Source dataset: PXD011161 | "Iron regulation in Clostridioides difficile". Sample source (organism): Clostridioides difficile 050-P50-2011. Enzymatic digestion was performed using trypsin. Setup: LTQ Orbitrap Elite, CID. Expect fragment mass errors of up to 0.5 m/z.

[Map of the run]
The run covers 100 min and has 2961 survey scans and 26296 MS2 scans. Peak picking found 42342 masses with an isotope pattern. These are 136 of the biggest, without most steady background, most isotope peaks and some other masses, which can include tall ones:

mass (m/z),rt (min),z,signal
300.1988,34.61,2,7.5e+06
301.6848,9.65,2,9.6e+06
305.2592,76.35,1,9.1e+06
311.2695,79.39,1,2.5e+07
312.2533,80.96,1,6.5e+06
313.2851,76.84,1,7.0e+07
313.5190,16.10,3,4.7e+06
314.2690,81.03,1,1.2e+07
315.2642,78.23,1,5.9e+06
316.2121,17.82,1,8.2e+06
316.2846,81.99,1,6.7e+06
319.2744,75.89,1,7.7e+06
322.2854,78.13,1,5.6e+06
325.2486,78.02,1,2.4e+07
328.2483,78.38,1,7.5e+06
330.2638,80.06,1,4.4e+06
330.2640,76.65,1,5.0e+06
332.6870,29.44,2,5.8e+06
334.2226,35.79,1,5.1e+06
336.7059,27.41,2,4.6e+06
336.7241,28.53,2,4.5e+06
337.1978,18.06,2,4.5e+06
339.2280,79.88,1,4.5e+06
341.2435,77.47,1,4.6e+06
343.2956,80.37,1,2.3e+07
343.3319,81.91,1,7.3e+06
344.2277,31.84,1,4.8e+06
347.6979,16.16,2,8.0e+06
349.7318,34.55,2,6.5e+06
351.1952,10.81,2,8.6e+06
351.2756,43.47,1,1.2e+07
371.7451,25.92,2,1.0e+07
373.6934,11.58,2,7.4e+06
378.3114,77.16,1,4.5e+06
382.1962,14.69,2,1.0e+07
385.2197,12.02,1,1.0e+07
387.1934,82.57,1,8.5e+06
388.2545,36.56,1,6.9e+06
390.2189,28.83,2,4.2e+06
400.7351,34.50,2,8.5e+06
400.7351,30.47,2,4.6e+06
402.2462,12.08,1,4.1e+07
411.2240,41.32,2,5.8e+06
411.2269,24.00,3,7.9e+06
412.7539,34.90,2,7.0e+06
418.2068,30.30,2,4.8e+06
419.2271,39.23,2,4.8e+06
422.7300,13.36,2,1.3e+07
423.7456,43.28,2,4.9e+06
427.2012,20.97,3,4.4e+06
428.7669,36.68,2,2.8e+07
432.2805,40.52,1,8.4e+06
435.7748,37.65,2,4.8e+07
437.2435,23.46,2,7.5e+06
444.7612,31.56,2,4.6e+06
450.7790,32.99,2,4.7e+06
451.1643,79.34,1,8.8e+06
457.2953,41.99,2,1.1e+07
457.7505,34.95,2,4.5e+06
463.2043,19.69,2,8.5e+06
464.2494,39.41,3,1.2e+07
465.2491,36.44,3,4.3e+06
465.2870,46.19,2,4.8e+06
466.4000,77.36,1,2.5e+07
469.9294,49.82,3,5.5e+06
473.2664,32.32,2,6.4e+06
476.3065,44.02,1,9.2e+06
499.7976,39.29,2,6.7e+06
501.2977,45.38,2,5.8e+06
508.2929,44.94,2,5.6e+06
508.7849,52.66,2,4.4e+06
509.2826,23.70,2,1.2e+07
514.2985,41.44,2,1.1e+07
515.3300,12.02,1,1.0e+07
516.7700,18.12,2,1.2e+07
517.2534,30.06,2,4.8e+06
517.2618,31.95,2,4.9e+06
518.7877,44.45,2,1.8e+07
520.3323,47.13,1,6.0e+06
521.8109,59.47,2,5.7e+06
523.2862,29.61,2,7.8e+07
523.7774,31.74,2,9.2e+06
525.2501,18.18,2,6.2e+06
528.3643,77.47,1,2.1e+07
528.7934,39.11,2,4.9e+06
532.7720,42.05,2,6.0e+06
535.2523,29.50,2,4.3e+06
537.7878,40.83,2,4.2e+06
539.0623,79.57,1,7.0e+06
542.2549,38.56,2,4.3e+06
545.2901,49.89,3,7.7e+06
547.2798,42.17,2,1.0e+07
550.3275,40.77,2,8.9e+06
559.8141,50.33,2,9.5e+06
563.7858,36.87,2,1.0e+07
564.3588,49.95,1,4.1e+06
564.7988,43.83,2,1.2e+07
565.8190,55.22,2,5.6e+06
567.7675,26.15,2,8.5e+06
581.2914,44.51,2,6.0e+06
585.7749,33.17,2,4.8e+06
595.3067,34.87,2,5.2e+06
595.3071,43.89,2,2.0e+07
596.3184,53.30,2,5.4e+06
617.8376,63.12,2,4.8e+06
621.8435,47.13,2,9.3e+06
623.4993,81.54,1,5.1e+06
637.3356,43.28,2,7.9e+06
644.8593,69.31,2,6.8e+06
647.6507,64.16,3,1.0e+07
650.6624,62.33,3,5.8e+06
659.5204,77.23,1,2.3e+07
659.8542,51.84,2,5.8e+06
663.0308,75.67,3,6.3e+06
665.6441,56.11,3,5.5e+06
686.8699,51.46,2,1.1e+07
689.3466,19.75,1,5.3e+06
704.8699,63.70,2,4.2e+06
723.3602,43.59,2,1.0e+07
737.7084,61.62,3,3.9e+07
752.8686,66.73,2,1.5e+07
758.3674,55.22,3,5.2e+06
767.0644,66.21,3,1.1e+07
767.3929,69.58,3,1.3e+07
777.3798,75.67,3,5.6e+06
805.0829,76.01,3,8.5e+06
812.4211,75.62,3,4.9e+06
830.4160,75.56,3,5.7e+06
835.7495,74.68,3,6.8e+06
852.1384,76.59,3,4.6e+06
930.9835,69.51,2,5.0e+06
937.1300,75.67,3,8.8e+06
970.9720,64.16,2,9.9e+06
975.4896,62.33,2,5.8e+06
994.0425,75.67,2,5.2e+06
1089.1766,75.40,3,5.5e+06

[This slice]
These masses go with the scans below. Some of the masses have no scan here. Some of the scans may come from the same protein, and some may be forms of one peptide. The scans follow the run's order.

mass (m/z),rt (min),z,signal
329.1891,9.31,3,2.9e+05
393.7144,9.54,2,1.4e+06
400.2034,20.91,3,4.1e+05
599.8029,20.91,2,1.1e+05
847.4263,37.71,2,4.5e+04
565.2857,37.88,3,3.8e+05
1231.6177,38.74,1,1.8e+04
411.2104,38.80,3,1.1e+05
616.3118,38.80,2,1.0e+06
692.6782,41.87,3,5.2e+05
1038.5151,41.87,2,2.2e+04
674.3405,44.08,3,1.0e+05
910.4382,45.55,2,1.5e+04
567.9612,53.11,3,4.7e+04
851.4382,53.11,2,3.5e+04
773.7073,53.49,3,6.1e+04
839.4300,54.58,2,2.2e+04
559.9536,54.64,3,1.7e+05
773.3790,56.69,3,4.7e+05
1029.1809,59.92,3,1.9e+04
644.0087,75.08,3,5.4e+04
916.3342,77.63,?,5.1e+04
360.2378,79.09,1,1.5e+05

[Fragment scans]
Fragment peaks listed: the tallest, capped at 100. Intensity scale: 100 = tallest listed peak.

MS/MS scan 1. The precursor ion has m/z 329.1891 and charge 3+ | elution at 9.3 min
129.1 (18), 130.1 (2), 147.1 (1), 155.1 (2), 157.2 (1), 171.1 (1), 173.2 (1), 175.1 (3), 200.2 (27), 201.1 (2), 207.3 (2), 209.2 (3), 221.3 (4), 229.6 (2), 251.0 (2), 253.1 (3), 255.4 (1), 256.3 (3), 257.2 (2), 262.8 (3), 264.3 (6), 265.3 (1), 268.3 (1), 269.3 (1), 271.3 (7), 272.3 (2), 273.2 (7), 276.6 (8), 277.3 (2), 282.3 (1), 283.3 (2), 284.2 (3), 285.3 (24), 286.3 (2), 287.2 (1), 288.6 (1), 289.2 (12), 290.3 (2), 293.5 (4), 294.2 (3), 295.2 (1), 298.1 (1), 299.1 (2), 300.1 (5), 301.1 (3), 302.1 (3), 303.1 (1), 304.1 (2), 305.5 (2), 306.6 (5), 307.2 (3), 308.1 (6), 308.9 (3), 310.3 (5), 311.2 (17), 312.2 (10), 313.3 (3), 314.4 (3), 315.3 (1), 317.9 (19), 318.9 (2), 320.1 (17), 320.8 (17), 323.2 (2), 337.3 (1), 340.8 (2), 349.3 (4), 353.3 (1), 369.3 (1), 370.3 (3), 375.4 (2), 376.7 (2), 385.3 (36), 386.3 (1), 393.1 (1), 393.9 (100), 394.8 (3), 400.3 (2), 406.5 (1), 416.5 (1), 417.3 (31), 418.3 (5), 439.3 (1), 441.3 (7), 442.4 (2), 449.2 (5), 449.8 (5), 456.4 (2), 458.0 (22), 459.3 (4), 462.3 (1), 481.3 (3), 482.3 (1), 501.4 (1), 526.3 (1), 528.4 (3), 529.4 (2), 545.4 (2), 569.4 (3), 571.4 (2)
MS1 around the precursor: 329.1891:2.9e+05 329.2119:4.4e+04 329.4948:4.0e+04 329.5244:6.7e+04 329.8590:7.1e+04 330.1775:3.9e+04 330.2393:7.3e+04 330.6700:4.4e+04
Sequences that fit:
1) AKLGAQQNR, 99%
Source protein: Flagellin (fliC, Q18CX7)
Peak annotations: 175.1 [y1] | 289.2 [y2] | 417.3 [y3] | 393.9 [y7 2+] | 458.0 [y8 2+] | 200.2 [b2] | 370.3 [b4] | 441.3 [b5] | 569.4 [b6] | 276.6 [b6-H2O 2+ or b6-NH3 2+] | 285.3 [b6 2+ or a3] | 418.3 [y3 iso1] | 442.4 [b5 iso1]

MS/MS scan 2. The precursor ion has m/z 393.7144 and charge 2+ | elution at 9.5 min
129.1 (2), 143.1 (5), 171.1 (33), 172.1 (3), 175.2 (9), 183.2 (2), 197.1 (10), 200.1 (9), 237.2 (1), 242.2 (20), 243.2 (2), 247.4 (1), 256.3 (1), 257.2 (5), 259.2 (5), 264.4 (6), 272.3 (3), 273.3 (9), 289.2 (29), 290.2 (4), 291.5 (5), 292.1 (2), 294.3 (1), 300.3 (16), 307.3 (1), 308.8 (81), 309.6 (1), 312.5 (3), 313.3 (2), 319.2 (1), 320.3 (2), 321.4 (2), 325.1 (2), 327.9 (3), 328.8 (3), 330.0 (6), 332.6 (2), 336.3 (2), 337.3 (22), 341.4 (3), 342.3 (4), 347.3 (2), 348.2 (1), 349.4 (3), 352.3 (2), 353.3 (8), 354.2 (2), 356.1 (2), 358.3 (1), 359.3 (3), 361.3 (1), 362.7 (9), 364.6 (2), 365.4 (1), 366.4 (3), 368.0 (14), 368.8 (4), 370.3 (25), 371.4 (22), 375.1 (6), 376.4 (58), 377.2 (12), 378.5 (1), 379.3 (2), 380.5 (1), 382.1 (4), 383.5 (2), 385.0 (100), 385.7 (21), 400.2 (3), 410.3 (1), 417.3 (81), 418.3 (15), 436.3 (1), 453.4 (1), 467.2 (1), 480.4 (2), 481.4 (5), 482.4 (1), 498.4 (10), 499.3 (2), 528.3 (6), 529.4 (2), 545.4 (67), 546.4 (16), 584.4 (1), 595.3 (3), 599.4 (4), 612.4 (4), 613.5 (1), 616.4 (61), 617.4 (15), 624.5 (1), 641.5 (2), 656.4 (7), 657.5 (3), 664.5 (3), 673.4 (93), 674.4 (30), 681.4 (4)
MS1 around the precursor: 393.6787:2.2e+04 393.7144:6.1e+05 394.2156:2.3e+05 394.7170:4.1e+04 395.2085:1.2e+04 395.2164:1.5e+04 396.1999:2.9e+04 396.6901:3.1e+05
Compared with scan 1, this peptide measures about 199.13 Da lighter. The peaks in common include scan 1's y1, y2 and y3. Shifted by that mass: scan 1's b4 to 171.1 (b2 here), b5 to 242.2 (b3 here), b6 to 370.3 (b4 here).
Sequences that fit:
1) LGAQQNR, 99%
Source protein: Flagellin (fliC, Q18CX7)
Peak annotations: 175.2 [y1] | 289.2 [y2] | 417.3 [y3] | 545.4 [y4] | 273.3 [y4 2+] | 616.4 [y5] | 308.8 [y5 2+] | 673.4 [y6] | 337.3 [y6 2+] | 171.1 [b2] | 242.2 [b3] | 370.3 [b4] | 498.4 [b5] | 612.4 [b6] | 272.3 [y2-NH3] | 400.2 [y3-NH3] | 528.3 [y4-NH3] | 599.4 [y5-NH3] | 656.4 [y6-NH3] | 352.3 [b4-H2O] | 353.3 [b4-NH3] | 481.4 [b5-NH3] | 595.3 [b6-NH3] | 385.0 [prec-H2O 2+] | 354.2 [b4-NH3 iso1] | 418.3 [y3 iso1] | 482.4 [b5-NH3 iso1] | 499.3 [b5 iso1] | 529.4 [y4-NH3 iso1] | 546.4 [y4 iso1] | 613.5 [b6 iso1] | 617.4 [y5 iso1] | 657.5 [y6-NH3 iso1] | 674.4 [y6 iso1]

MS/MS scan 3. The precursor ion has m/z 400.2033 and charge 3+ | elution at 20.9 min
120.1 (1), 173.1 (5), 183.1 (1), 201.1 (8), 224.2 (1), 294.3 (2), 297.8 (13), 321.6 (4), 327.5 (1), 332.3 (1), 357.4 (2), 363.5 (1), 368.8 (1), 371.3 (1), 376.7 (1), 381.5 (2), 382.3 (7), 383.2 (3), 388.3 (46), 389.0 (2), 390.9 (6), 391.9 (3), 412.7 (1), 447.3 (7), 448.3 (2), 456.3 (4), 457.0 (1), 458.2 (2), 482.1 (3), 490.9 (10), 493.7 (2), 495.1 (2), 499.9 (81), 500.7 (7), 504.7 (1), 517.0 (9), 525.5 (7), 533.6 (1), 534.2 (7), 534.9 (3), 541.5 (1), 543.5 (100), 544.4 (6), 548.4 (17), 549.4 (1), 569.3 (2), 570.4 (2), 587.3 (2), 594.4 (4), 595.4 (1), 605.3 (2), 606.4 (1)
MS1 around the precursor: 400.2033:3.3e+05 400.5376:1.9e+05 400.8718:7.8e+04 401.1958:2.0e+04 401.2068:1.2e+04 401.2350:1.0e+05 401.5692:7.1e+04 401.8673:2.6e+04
Sequences that fit:
1) ISSSTEFN[Deamidated]GKK, 98%
Source protein: Flagellin (fliC, Q18CX7)
Peak annotations: 447.3 [y4] | 594.4 [y5] | 297.8 [y5 2+] | 456.3 [y8 2+] | 499.9 [y9 2+] | 543.5 [y10 2+] | 201.1 [b2] | 490.9 [y9-H2O 2+] | 173.1 [a2] | 448.3 [y4 iso1] | 595.4 [y5 iso1]

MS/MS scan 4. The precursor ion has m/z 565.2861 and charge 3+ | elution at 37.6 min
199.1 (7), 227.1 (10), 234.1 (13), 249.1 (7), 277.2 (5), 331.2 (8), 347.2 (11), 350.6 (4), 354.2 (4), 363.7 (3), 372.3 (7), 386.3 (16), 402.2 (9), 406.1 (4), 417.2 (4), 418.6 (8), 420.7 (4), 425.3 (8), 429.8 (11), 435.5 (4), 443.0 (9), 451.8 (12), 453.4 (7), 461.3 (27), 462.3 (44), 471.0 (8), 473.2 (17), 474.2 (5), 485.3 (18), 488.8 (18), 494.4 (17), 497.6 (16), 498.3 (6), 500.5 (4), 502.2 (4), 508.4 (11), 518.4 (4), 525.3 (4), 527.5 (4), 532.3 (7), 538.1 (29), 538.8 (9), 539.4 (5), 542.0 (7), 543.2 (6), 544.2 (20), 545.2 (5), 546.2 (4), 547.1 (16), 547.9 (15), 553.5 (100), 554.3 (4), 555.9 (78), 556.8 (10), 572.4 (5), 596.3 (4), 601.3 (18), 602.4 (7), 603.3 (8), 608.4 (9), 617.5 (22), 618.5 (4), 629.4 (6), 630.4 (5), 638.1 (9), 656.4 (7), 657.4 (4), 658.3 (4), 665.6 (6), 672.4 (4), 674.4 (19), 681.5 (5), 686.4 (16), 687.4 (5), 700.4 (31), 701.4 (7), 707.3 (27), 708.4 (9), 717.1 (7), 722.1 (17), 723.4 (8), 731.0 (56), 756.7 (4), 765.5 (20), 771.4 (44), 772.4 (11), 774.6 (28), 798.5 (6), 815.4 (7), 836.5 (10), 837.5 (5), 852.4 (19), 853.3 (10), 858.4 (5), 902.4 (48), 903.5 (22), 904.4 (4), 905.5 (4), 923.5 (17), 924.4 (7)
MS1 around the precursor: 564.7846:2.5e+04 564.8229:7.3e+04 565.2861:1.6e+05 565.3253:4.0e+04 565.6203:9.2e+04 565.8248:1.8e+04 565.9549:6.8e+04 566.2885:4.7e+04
Sequences that fit:
1) IRDTDVASEM[Oxidation]VNLSK, 99%
Source protein: Flagellin (fliC, Q18CX7)
Peak annotations: 234.1 [y2] | 347.2 [y3] | 461.3 [y4] | 707.3 [y6] | 836.5 [y7] | 923.5 [y8] | 462.3 [y8 2+] | 497.6 [y9 2+] | 601.3 [b5] | 700.4 [b6] | 771.4 [b7] | 386.3 [b7 2+] | 858.4 [b8] | 429.8 [b8 2+] | 494.4 [b9 2+] | 617.5 [b11 2+] | 674.4 [b12 2+] | 731.0 [b13 2+] | 774.6 [b14 2+] | 485.3 [b9-H2O 2+] | 608.4 [b11-H2O 2+] | 765.5 [b14-H2O 2+] | 602.4 [b5 iso1] | 701.4 [b6 iso1] | 708.4 [y6 iso1] | 772.4 [b7 iso1] | 837.5 [y7 iso1] | 924.4 [y8 iso1]

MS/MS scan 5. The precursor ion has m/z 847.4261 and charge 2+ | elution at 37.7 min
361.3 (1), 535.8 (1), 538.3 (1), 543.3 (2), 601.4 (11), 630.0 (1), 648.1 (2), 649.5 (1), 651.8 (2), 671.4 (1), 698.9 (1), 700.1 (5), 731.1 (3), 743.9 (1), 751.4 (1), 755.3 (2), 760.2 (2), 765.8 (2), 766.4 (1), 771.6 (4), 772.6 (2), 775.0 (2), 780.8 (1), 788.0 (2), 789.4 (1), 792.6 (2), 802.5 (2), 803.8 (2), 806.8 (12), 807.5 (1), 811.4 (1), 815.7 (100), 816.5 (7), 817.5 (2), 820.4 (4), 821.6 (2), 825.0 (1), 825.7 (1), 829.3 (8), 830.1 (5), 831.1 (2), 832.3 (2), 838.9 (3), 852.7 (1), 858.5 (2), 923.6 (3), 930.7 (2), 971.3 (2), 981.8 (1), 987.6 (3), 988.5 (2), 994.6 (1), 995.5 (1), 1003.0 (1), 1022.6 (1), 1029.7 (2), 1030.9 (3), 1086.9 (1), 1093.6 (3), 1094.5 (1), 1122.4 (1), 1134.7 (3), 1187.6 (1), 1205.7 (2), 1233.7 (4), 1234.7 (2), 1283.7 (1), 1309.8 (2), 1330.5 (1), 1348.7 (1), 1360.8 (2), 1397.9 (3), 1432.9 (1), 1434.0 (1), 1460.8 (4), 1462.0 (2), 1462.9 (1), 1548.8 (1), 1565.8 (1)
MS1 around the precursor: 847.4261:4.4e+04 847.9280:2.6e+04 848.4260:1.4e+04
The same neutral mass as scan 4, at another charge and at about the same time. The peaks in common include that scan's b5, b7, b13 2+ and y8.
Sequences that fit:
1) IRDTDVASEM[Oxidation]VNLSK, 99%
Source protein: Flagellin (fliC, Q18CX7)
Peak annotations: 923.6 [y8] | 1093.6 [y10] | 601.4 [b5] | 771.6 [b7] | 987.6 [b9] | 1134.7 [b10] | 1233.7 [b11] | 1460.8 [b13] | 731.1 [b13 2+] | 772.6 [b7 iso1] | 988.5 [b9 iso1] | 1094.5 [y10 iso1] | 1234.7 [b11 iso1] | 1462.0 [b13 iso1]

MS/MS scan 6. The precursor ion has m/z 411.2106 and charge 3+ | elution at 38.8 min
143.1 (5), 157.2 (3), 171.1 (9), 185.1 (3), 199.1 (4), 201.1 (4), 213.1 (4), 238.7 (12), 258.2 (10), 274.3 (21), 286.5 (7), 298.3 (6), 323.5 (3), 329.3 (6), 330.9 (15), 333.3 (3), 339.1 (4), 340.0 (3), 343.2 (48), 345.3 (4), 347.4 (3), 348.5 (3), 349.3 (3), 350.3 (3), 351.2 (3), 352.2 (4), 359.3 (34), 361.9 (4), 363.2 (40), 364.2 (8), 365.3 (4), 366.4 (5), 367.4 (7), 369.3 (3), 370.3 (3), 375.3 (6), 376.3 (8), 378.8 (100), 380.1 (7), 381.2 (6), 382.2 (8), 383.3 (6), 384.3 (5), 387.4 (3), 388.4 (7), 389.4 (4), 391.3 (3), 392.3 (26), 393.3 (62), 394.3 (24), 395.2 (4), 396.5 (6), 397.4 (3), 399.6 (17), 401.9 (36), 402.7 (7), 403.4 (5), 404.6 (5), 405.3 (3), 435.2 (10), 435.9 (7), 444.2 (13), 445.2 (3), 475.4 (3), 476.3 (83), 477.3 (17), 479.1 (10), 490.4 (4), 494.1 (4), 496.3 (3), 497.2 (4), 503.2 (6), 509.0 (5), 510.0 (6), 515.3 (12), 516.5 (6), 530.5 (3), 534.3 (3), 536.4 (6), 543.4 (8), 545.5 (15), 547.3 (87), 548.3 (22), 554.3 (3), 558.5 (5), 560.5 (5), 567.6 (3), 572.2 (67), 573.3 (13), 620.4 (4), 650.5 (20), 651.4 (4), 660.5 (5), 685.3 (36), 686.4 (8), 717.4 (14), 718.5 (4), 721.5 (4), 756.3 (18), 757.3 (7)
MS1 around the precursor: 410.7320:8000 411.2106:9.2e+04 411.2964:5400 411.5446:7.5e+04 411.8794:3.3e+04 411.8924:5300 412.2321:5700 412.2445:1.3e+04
Sequences that fit:
1) AADDAAGLAISEK, 99%
Source protein: Flagellin (fliC, Q18CX7)
Peak annotations: 363.2 [y3] | 476.3 [y4] | 238.7 [y4 2+] | 547.3 [y5] | 274.3 [y5 2+] | 660.5 [y6] | 330.9 [y6 2+] | 717.4 [y7] | 359.3 [y7 2+] | 545.5 [y11 2+] | 143.1 [b2] | 444.2 [b5] | 515.3 [b6] | 572.2 [b7] | 685.3 [b8] | 343.2 [b8 2+] | 756.3 [b9] | 378.8 [b9 2+] | 435.2 [b10 2+] | 543.4 [b12 2+] | 258.2 [b3 or b6 2+] | 364.2 [y3 iso1] | 445.2 [b5 iso1] | 477.3 [y4 iso1] | 516.5 [b6 iso1] | 548.3 [y5 iso1] | 573.3 [b7 iso1] | 686.4 [b8 iso1] | 718.5 [y7 iso1] | 757.3 [b9 iso1]

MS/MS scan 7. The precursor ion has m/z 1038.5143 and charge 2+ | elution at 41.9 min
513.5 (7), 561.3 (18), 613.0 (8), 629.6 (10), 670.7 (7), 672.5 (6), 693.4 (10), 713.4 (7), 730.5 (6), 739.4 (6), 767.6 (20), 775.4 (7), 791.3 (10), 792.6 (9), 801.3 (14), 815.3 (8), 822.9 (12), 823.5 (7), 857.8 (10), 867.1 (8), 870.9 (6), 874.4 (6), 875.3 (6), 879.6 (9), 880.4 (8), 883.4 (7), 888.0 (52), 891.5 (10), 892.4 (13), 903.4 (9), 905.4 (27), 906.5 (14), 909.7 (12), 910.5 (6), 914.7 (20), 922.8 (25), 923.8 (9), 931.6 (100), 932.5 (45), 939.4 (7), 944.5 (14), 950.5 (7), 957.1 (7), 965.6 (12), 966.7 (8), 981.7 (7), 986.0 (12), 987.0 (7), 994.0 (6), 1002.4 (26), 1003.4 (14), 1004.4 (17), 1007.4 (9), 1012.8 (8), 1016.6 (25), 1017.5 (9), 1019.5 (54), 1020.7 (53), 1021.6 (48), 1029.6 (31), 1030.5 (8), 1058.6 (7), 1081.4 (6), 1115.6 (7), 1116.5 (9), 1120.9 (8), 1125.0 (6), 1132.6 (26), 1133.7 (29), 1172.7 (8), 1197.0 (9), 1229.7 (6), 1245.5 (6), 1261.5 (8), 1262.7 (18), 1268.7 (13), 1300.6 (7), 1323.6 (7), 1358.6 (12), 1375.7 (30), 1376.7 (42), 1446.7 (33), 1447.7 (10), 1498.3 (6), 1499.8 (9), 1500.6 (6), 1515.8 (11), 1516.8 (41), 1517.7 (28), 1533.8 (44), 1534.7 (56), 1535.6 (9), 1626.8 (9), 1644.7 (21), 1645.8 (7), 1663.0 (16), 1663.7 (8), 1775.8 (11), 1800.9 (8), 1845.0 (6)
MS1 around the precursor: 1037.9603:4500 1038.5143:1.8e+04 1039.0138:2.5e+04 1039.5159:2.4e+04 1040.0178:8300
Sequences that fit:
1) TLSLQSANEINNTEEREK, 99%
Source protein: Flagellin (fliC, Q18CX7)
Peak annotations: 561.3 [y4] | 791.3 [y6] | 905.4 [y7] | 1019.5 [y8] | 1132.6 [y9] | 1261.5 [y10] | 1375.7 [y11] | 1446.7 [y12] | 1533.8 [y13] | 767.6 [y13 2+] | 888.0 [y15 2+] | 931.6 [y16 2+] | 815.3 [b8] | 944.5 [b9] | 1515.8 [b14] | 1800.9 [b16] | 965.6 [b17 2+] | 672.5 [y5-H2O] | 1002.4 [y8-NH3] | 1115.6 [y9-NH3] | 1358.6 [y11-NH3] | 1268.7 [b12-NH3] | 1626.8 [b15-H2O] | 1029.6 [prec-H2O 2+] | 906.5 [y7 iso1] | 1003.4 [y8-NH3 iso1] | 1447.7 [y12 iso1]

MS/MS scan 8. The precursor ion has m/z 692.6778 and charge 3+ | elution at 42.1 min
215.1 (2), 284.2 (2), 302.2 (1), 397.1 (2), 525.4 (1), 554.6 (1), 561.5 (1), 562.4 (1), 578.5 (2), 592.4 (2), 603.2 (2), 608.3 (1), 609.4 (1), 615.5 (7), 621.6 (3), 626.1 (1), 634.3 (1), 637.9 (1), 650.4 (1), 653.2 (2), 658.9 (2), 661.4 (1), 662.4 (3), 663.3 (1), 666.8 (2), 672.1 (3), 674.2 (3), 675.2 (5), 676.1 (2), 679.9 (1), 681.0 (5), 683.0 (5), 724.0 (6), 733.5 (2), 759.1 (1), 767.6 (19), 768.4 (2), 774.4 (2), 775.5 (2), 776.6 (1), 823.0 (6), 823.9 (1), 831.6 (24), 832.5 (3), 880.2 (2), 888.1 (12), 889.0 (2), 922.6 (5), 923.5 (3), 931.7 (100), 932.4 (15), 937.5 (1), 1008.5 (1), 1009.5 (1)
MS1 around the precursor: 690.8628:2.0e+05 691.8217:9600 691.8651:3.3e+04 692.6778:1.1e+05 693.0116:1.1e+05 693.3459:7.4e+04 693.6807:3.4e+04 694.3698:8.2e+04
Same neutral mass as scan 7, in a different charge state and at about the same time. The peaks in common include scan 7's y13 2+, y15 2+ and y16 2+.
Sequences that fit:
1) TLSLQSANEINNTEEREK, 90%
Source protein: Flagellin (fliC, Q18CX7)
Peak annotations: 724.0 [y12 2+] | 767.6 [y13 2+] | 831.6 [y14 2+] | 888.1 [y15 2+] | 931.7 [y16 2+] | 774.4 [y6-NH3] | 922.6 [y16-H2O 2+]

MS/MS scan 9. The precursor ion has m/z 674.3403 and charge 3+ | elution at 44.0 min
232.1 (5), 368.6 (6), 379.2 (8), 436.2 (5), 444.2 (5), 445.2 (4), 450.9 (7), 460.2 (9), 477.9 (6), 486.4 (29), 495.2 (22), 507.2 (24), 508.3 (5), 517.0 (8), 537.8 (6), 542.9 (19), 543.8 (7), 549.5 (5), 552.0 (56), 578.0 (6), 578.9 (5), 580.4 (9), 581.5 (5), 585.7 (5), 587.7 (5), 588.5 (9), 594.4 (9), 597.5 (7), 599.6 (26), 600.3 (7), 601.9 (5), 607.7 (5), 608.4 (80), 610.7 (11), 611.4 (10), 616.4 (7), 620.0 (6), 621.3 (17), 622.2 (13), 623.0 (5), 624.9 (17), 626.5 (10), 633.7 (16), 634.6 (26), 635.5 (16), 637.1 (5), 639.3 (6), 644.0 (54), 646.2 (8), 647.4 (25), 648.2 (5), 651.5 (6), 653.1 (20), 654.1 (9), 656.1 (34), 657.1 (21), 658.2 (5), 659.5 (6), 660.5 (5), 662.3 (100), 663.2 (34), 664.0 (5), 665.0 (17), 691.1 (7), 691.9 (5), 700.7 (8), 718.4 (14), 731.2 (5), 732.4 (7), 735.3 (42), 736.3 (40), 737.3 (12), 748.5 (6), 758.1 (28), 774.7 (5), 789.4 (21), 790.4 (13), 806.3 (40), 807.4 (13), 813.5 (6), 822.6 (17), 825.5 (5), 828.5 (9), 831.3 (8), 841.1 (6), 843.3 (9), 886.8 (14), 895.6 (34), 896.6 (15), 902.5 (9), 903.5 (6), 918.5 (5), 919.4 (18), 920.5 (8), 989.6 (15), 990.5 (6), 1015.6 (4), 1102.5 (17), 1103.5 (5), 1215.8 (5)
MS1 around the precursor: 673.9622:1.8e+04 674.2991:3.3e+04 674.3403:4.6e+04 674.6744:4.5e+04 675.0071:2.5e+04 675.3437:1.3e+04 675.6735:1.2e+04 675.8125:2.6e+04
Sequences that fit:
1) M[Oxidation]RVNTNVSALIANNQM[Oxidation]GR, 99%
Source protein: Flagellin (fliC, Q18CX7)
Peak annotations: 232.1 [y2] | 379.2 [y3] | 507.2 [y4] | 621.3 [y5] | 735.3 [y6] | 806.3 [y7] | 919.4 [y8] | 517.0 [y9 2+] | 732.4 [b6] | 831.3 [b7] | 918.5 [b8] | 989.6 [b9] | 495.2 [b9 2+] | 1102.5 [b10] | 552.0 [b10 2+] | 1215.8 [b11] | 608.4 [b11 2+] | 644.0 [b12 2+] | 758.1 [b14 2+] | 895.6 [b16 2+] | 486.4 [b9-H2O 2+] | 542.9 [b10-H2O 2+] | 460.2 [y8 2+ or b8 2+] | 508.3 [y4 iso1] | 807.4 [y7 iso1] | 920.5 [y8 iso1] | 990.5 [b9 iso1]

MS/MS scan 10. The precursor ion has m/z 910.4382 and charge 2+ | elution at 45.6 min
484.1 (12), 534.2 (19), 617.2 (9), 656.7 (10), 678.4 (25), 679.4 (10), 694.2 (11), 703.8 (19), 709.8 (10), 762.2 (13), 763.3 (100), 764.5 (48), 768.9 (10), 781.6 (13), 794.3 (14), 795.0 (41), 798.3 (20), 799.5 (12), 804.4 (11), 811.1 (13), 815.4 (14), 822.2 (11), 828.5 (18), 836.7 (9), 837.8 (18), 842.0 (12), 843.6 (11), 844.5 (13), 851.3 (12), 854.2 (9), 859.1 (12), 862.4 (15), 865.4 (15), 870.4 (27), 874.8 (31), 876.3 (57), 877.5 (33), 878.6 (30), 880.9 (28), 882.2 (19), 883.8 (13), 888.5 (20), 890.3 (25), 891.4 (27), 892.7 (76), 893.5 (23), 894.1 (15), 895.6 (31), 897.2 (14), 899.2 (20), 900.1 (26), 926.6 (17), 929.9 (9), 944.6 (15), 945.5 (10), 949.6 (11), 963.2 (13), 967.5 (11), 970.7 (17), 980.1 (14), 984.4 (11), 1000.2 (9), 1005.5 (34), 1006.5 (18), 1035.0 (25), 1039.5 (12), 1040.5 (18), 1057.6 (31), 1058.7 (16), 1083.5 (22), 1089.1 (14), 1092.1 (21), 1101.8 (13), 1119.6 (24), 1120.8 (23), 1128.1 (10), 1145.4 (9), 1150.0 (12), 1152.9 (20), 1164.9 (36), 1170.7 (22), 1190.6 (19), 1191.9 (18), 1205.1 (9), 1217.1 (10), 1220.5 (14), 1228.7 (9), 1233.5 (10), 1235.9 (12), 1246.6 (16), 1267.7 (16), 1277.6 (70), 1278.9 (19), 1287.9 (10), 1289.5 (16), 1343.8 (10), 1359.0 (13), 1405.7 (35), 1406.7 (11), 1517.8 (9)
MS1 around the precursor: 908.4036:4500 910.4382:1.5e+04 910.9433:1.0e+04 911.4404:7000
Against scan 7, this peptide measures about 256.15 Da lighter. Recurring here: scan 7's b8 and b9. Moved by the same mass: scan 7's y8 to 763.3 (y6 here), y9 to 876.3 (y7 here), y10 to 1005.5 (y8 here), y11 to 1119.6 (y9 here), y12 to 1190.6 (y10 here).
Sequences that fit:
1) TLSLQSANEINN[Deamidated]TEER, 60%
2) TLSLQSANEIN[Deamidated]NTEER, 35%
The fragments leave the site open.
Source protein: Flagellin (fliC, Q18CX7)
Peak annotations (best match): 534.2 [y4] | 763.3 [y6] | 876.3 [y7] | 1005.5 [y8] | 1119.6 [y9] | 1190.6 [y10] | 1277.6 [y11] | 1405.7 [y12] | 815.4 [b8] | 944.6 [b9] | 1057.6 [b10] | 926.6 [b9-H2O] | 945.5 [b9 iso1] | 1006.5 [y8 iso1] | 1058.7 [b10 iso1] | 1406.7 [y12 iso1]

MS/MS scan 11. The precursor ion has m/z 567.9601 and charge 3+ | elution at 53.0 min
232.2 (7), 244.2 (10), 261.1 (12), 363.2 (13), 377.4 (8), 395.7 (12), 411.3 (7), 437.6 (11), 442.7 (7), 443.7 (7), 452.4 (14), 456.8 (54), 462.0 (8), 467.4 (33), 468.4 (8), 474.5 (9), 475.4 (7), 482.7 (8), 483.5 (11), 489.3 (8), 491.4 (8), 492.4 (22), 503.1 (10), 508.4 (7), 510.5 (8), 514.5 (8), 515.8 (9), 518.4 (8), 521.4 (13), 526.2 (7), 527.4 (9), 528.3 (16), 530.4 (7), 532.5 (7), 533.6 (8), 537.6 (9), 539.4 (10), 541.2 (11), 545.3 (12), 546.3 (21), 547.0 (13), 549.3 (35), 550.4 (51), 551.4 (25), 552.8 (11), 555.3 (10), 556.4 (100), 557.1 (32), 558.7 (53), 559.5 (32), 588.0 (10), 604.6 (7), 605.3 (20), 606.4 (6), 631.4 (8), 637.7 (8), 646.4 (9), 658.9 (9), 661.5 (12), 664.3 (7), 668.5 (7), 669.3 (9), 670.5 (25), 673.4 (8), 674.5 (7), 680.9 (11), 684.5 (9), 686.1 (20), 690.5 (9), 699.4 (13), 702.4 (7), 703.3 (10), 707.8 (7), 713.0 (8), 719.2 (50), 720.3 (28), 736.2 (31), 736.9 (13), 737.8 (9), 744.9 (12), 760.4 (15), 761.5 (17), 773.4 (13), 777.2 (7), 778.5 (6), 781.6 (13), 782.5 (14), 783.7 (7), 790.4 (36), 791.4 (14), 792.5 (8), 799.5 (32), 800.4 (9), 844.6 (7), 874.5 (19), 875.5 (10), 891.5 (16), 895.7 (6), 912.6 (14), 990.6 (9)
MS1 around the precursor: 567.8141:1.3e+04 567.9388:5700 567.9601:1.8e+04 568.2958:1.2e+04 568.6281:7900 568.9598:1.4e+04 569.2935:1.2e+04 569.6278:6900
Sequences that fit:
1) VNTNVSALIANNQMGR, 99%
Source protein: Flagellin (fliC, Q18CX7)
Peak annotations: 232.2 [y2] | 363.2 [y3] | 491.4 [y4] | 605.3 [y5] | 719.2 [y6] | 790.4 [y7] | 452.4 [y8 2+] | 588.0 [y11 2+] | 744.9 [y14 2+] | 528.3 [b5] | 799.5 [b8] | 456.8 [b9 2+] | 492.4 [b10 2+] | 549.3 [b11 2+] | 670.5 [b13 2+] | 736.2 [b14 2+] | 702.4 [y6-NH3] | 669.3 [b7-NH3] | 483.5 [b10-H2O 2+] | 720.3 [y6 iso1] | 791.4 [y7 iso1] | 800.4 [b8 iso1]

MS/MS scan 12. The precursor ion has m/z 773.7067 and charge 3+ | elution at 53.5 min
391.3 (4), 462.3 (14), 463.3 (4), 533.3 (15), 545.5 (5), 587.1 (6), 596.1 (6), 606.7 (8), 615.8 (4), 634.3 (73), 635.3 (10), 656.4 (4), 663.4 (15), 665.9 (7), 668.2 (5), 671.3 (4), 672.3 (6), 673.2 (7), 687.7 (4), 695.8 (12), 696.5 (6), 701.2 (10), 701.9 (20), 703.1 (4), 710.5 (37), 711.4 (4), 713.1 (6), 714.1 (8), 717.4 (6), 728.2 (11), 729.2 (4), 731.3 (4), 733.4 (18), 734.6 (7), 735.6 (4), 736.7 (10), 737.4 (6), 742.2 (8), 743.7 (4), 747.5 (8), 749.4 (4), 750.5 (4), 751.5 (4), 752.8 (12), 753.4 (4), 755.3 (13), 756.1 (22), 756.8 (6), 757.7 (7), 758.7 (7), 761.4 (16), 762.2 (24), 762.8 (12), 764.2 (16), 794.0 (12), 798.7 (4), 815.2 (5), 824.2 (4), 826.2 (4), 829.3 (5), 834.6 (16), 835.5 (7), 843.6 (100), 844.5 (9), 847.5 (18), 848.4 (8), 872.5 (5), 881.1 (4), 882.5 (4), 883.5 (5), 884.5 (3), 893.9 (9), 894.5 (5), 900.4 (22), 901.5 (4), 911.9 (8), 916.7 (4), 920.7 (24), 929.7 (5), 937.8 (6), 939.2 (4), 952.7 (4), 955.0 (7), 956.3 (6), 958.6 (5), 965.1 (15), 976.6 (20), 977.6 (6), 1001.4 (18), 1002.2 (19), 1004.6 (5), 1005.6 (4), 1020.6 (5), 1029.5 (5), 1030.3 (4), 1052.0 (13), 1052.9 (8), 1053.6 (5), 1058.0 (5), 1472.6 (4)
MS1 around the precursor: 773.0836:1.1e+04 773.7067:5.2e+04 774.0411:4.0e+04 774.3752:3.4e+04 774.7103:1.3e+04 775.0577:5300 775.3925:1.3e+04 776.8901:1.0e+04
Sequences that fit:
1) LESTQNNLN[Deamidated]NTLENVTAAESR, 40%
2) LESTQNNLNN[Deamidated]TIENVTAAESR, 35%
3) LESTQNNLN[Deamidated]NTIENVTAAESR, 20%
Source protein: Flagellin (fliC, Q18CX7)
Peak annotations (best match): 391.3 [y3] | 462.3 [y4] | 533.3 [y5] | 634.3 [y6] | 733.4 [y7] | 847.5 [y8] | 976.6 [y9] | 710.5 [y13 2+] | 881.1 [y16 2+] | 900.4 [b8] | 615.8 [b11 2+] | 794.0 [b14 2+] | 843.6 [b15 2+] | 893.9 [b16 2+] | 965.1 [b18 2+] | 882.5 [b8-H2O] | 883.5 [b8-NH3] | 663.4 [b12-H2O 2+] | 834.6 [b15-H2O 2+] | 920.7 [b17-H2O 2+] | 463.3 [y4 iso1] | 635.3 [y6 iso1] | 848.4 [y8 iso1] | 884.5 [b8-NH3 iso1] | 901.5 [b8 iso1] | 977.6 [y9 iso1]

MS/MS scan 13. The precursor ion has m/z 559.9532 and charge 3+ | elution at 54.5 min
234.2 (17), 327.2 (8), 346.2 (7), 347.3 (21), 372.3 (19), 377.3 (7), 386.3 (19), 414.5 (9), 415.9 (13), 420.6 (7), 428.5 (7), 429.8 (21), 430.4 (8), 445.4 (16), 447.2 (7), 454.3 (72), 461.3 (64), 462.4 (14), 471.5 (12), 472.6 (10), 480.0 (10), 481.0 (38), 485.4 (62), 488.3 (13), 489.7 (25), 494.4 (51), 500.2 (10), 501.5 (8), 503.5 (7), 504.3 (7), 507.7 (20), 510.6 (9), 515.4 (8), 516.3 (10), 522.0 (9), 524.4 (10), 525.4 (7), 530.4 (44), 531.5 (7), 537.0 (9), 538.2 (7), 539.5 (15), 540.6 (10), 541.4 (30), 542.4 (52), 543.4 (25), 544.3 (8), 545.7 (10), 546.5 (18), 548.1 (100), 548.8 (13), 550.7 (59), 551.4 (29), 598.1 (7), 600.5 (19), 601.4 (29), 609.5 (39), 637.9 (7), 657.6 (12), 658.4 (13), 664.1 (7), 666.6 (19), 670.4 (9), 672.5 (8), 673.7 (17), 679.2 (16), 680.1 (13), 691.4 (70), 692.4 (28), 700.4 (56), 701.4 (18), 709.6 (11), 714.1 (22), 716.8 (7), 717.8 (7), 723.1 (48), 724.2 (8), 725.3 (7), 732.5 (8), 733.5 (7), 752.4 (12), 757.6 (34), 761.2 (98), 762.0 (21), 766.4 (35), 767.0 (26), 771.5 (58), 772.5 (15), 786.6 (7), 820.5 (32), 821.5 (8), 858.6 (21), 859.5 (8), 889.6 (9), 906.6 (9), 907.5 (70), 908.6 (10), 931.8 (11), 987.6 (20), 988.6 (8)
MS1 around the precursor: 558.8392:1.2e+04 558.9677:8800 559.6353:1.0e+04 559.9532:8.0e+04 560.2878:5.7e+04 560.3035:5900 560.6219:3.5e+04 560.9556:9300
Compared with scan 4, the neutral mass is about 16.00 Da lighter. The peaks in common include scan 4's b7, b7 2+, b8, b8 2+, b9 2+, y2, y3 and y4. Shifted by that mass, divided by the ion's charge: scan 4's b11 2+ to 609.5, b12 2+ to 666.6, b13 2+ to 723.1, b14 2+ to 766.4, y6 to 691.4.
Sequences that fit:
1) IRDTDVASEMVNLSK, 99%
Source protein: Flagellin (fliC, Q18CX7)
Peak annotations: 234.2 [y2] | 347.3 [y3] | 461.3 [y4] | 691.4 [y6] | 346.2 [y6 2+] | 820.5 [y7] | 907.5 [y8] | 454.3 [y8 2+] | 489.7 [y9 2+] | 539.5 [y10 2+] | 601.4 [b5] | 700.4 [b6] | 771.5 [b7] | 386.3 [b7 2+] | 858.6 [b8] | 429.8 [b8 2+] | 987.6 [b9] | 494.4 [b9 2+] | 609.5 [b11 2+] | 666.6 [b12 2+] | 723.1 [b13 2+] | 766.4 [b14 2+] | 377.3 [b7-H2O 2+] | 757.6 [b14-H2O 2+] | 462.4 [y4 iso1] | 692.4 [y6 iso1] | 701.4 [b6 iso1] | 772.5 [b7 iso1] | 821.5 [y7 iso1] | 859.5 [b8 iso1] | 908.6 [y8 iso1] | 988.6 [b9 iso1]

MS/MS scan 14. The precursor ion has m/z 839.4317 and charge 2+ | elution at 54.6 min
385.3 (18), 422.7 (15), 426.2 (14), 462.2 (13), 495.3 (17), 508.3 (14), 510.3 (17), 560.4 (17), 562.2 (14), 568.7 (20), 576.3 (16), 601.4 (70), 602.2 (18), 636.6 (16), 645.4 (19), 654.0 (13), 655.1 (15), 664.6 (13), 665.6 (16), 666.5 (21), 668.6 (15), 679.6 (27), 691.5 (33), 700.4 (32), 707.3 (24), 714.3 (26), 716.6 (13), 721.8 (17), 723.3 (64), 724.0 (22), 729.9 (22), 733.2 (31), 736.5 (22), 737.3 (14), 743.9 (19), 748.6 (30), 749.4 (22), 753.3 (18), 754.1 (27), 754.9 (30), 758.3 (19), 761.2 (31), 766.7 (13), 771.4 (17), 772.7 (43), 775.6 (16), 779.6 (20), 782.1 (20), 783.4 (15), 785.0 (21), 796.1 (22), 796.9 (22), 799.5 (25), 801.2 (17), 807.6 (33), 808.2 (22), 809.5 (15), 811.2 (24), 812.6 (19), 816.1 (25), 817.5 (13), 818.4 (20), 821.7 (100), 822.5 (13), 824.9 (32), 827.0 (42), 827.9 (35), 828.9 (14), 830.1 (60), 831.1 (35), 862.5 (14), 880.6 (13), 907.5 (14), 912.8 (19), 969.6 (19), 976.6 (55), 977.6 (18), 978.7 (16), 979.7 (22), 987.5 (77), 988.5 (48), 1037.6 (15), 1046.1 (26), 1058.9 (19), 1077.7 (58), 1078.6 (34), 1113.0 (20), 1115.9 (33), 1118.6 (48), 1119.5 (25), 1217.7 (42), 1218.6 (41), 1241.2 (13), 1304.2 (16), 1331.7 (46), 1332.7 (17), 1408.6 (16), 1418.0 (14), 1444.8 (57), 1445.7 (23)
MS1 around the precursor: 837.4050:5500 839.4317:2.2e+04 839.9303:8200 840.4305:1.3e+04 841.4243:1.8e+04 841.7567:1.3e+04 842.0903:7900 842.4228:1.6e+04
The same neutral mass as scan 13, in a different charge state and at about the same time. The peaks in common include that scan's b5, b6, b7, b9, y6 and y8.
Sequences that fit:
1) IRDTDVASEMVNLSK, 90%
Source protein: Flagellin (fliC, Q18CX7)
Peak annotations: 560.4 [y5] | 691.5 [y6] | 907.5 [y8] | 1077.7 [y10] | 385.3 [b3] | 601.4 [b5] | 700.4 [b6] | 771.4 [b7] | 987.5 [b9] | 1118.6 [b10] | 1217.7 [b11] | 1331.7 [b12] | 1444.8 [b13] | 602.2 [b5 iso1] | 988.5 [b9 iso1] | 1078.6 [y10 iso1] | 1119.5 [b10 iso1] | 1332.7 [b12 iso1] | 1445.7 [b13 iso1]

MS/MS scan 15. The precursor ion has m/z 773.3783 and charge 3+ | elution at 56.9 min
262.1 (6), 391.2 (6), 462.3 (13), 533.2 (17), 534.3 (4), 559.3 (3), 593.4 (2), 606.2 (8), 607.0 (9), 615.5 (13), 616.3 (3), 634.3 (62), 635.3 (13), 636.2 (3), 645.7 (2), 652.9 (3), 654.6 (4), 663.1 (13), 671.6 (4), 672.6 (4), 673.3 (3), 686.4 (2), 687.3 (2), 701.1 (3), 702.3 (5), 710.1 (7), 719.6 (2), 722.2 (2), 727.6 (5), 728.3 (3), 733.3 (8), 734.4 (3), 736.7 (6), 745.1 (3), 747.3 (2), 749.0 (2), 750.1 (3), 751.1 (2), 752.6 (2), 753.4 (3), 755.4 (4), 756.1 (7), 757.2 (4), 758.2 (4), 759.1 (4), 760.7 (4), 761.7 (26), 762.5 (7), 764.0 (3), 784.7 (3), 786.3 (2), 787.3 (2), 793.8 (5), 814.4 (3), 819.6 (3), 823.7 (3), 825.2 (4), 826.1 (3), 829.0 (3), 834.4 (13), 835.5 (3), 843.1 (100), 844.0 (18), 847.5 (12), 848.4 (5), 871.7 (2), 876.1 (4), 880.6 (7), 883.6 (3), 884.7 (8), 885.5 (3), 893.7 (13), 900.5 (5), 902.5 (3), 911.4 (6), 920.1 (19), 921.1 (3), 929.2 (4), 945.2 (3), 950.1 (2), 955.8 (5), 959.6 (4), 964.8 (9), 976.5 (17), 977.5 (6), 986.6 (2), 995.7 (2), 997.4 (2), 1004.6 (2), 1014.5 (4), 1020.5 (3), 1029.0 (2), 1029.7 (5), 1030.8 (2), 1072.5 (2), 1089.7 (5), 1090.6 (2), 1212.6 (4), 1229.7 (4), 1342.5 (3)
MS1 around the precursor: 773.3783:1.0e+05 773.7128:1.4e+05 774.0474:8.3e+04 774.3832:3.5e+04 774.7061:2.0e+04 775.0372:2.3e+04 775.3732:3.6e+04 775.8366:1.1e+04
Sequences that fit:
1) LESTQNNLNNTIENVTAAESR, 50%
2) LESTQNNLNNTLENVTAAESR, 50%
Mass alone cannot separate the I and L versions.
Source protein: Flagellin (fliC, Q18CX7)
Peak annotations (best match): 262.1 [y2] | 391.2 [y3] | 462.3 [y4] | 533.2 [y5] | 634.3 [y6] | 733.3 [y7] | 847.5 [y8] | 976.5 [y9] | 652.9 [y12 2+] | 559.3 [b5] | 673.3 [b6] | 787.3 [b7] | 900.5 [b8] | 1014.5 [b9] | 1229.7 [b11] | 615.5 [b11 2+] | 843.1 [b15 2+] | 893.7 [b16 2+] | 964.8 [b18 2+] | 663.1 [b12-H2O 2+] | 884.7 [b16-H2O 2+] | 920.1 [b17-H2O 2+] | 534.3 [y5 iso1] | 635.3 [y6 iso1] | 734.4 [y7 iso1] | 848.4 [y8 iso1] | 977.5 [y9 iso1]

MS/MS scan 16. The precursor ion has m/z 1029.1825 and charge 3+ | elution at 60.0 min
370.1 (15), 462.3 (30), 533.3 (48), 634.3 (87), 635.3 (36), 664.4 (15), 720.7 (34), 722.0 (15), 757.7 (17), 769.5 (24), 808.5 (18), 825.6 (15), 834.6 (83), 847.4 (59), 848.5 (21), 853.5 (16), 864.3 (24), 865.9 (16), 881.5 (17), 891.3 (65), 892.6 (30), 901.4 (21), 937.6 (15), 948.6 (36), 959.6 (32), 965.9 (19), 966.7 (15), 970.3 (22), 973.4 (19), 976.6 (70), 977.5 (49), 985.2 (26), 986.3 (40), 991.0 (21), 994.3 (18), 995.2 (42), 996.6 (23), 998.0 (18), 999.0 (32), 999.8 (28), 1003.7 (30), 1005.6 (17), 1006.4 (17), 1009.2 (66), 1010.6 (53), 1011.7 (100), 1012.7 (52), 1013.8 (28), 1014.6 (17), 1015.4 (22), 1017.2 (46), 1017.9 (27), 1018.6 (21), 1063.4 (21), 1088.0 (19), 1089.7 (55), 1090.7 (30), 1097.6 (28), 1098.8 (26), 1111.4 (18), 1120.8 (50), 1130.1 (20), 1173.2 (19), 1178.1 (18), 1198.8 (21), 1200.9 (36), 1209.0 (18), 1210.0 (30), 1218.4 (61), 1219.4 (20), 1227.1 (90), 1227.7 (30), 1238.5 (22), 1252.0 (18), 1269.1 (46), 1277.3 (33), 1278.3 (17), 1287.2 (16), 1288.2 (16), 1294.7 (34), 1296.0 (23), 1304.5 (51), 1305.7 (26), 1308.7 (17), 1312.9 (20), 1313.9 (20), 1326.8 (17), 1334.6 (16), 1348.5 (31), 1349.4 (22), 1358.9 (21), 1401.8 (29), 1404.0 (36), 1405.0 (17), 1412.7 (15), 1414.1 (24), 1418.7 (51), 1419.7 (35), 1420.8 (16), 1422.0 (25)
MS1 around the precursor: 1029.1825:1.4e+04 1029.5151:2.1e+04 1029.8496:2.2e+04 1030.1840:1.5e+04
Sequences that fit:
1) LGAQQNRLESTQNNLNNTIENVTAAESR, 50%
2) LGAQQNRLESTQNNLNNTLENVTAAESR, 50%
Mass alone cannot separate the I and L versions.
Source protein: Flagellin (fliC, Q18CX7)
Peak annotations (best match): 462.3 [y4] | 533.3 [y5] | 634.3 [y6] | 847.4 [y8] | 976.6 [y9] | 1089.7 [y10] | 1304.5 [y12] | 1418.7 [y13] | 995.2 [y18 2+] | 1294.7 [y23 2+] | 1358.9 [y24 2+] | 881.5 [b8] | 1010.6 [b9] | 1097.6 [b10] | 1326.8 [b12] | 834.6 [b15 2+] | 891.3 [b16 2+] | 948.6 [b17 2+] | 999.0 [b18 2+] | 1227.1 [b22 2+] | 1277.3 [b23 2+] | 1312.9 [b24 2+] | 1348.5 [b25 2+] | 1412.7 [b26 2+] | 1308.7 [b12-H2O] | 825.6 [b15-H2O 2+ or y22 3+] | 635.3 [y6 iso1] | 848.5 [y8 iso1] | 977.5 [y9 iso1] | 1090.7 [y10 iso1] | 1305.7 [y12 iso1] | 1419.7 [y13 iso1]

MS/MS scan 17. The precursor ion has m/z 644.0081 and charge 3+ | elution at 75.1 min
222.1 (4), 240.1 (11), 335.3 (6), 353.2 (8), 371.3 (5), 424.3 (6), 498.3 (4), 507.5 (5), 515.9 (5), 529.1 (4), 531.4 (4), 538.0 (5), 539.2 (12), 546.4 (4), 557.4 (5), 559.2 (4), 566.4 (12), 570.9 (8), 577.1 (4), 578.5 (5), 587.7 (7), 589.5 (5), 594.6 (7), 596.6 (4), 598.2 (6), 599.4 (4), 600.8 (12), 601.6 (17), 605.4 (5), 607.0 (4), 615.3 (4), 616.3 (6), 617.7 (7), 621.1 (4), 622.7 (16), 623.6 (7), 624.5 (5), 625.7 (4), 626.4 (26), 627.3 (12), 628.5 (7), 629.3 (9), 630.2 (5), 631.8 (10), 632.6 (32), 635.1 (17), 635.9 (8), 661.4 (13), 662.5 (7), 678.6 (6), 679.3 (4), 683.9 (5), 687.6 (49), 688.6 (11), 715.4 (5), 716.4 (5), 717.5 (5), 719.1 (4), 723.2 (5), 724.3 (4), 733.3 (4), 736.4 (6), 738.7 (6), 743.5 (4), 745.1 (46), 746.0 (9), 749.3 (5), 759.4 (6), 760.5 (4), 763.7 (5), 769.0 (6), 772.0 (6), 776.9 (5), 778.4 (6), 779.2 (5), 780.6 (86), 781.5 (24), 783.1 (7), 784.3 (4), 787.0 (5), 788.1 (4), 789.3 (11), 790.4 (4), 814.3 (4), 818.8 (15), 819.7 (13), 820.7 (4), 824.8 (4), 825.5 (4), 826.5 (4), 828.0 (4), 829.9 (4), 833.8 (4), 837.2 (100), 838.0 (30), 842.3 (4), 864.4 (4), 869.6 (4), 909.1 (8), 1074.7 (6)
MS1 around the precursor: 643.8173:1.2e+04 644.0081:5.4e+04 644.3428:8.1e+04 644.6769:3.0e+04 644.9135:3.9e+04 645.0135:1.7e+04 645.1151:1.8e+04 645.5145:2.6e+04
Sequences that fit:
1) EKIADELTQLKDEIER, 99%
Source protein: Flagellin (fliC, Q18CX7)
Peak annotations: 546.4 [y4] | 661.4 [y5] | 789.3 [y6] | 566.4 [y9 2+] | 622.7 [y10 2+] | 687.6 [y11 2+] | 745.1 [y12 2+] | 780.6 [y13 2+] | 837.2 [y14 2+] | 371.3 [b3] | 240.1 [b2-H2O] | 353.2 [b3-H2O] | 539.2 [b5-H2O] | 626.4 [b11-H2O 2+] | 662.5 [y5 iso1] | 790.4 [y6 iso1]

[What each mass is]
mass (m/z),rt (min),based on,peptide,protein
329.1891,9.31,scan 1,AKLGAQQNR,fliC
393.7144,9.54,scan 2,LGAQQNR,fliC
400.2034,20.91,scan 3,ISSSTEFN[Deamidated]GKK,fliC
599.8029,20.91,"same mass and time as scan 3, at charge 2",ISSSTEFN[Deamidated]GKK,fliC
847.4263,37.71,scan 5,IRDTDVASEM[Oxidation]VNLSK,fliC
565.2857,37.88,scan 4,IRDTDVASEM[Oxidation]VNLSK,fliC
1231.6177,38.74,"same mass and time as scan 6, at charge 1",AADDAAGLAISEK,fliC
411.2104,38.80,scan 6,AADDAAGLAISEK,fliC
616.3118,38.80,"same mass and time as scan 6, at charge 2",AADDAAGLAISEK,fliC
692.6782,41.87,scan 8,TLSLQSANEINNTEEREK,fliC
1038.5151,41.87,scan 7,TLSLQSANEINNTEEREK,fliC
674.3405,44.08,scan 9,M[Oxidation]RVNTNVSALIANNQM[Oxidation]GR,fliC
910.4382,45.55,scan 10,TLSLQSANEINN[Deamidated]TEER (site uncertain),fliC
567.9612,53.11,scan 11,VNTNVSALIANNQMGR,fliC
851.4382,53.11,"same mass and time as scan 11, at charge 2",VNTNVSALIANNQMGR,fliC
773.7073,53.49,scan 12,LESTQNNLN[Deamidated]NTLENVTAAESR (site uncertain),fliC
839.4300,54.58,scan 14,IRDTDVASEMVNLSK,fliC
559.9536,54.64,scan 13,IRDTDVASEMVNLSK,fliC
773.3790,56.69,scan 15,LESTQNNLNNTIENVTAAESR (I or L uncertain),fliC
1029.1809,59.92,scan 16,LGAQQNRLESTQNNLNNTIENVTAAESR (I or L uncertain),fliC
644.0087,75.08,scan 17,EKIADELTQLKDEIER,fliC
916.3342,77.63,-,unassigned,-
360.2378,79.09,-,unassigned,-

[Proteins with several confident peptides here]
- Scans 1, 2, 3, 4, 5, 6, 7, 8, 9, 10, 11, 12, 13, 14, 15, 16 and 17: 13 peptides of Flagellin (fliC, Q18CX7). These scans cover residues 1-18, 39-51, 92-134 and 219-263 of its 290 residues.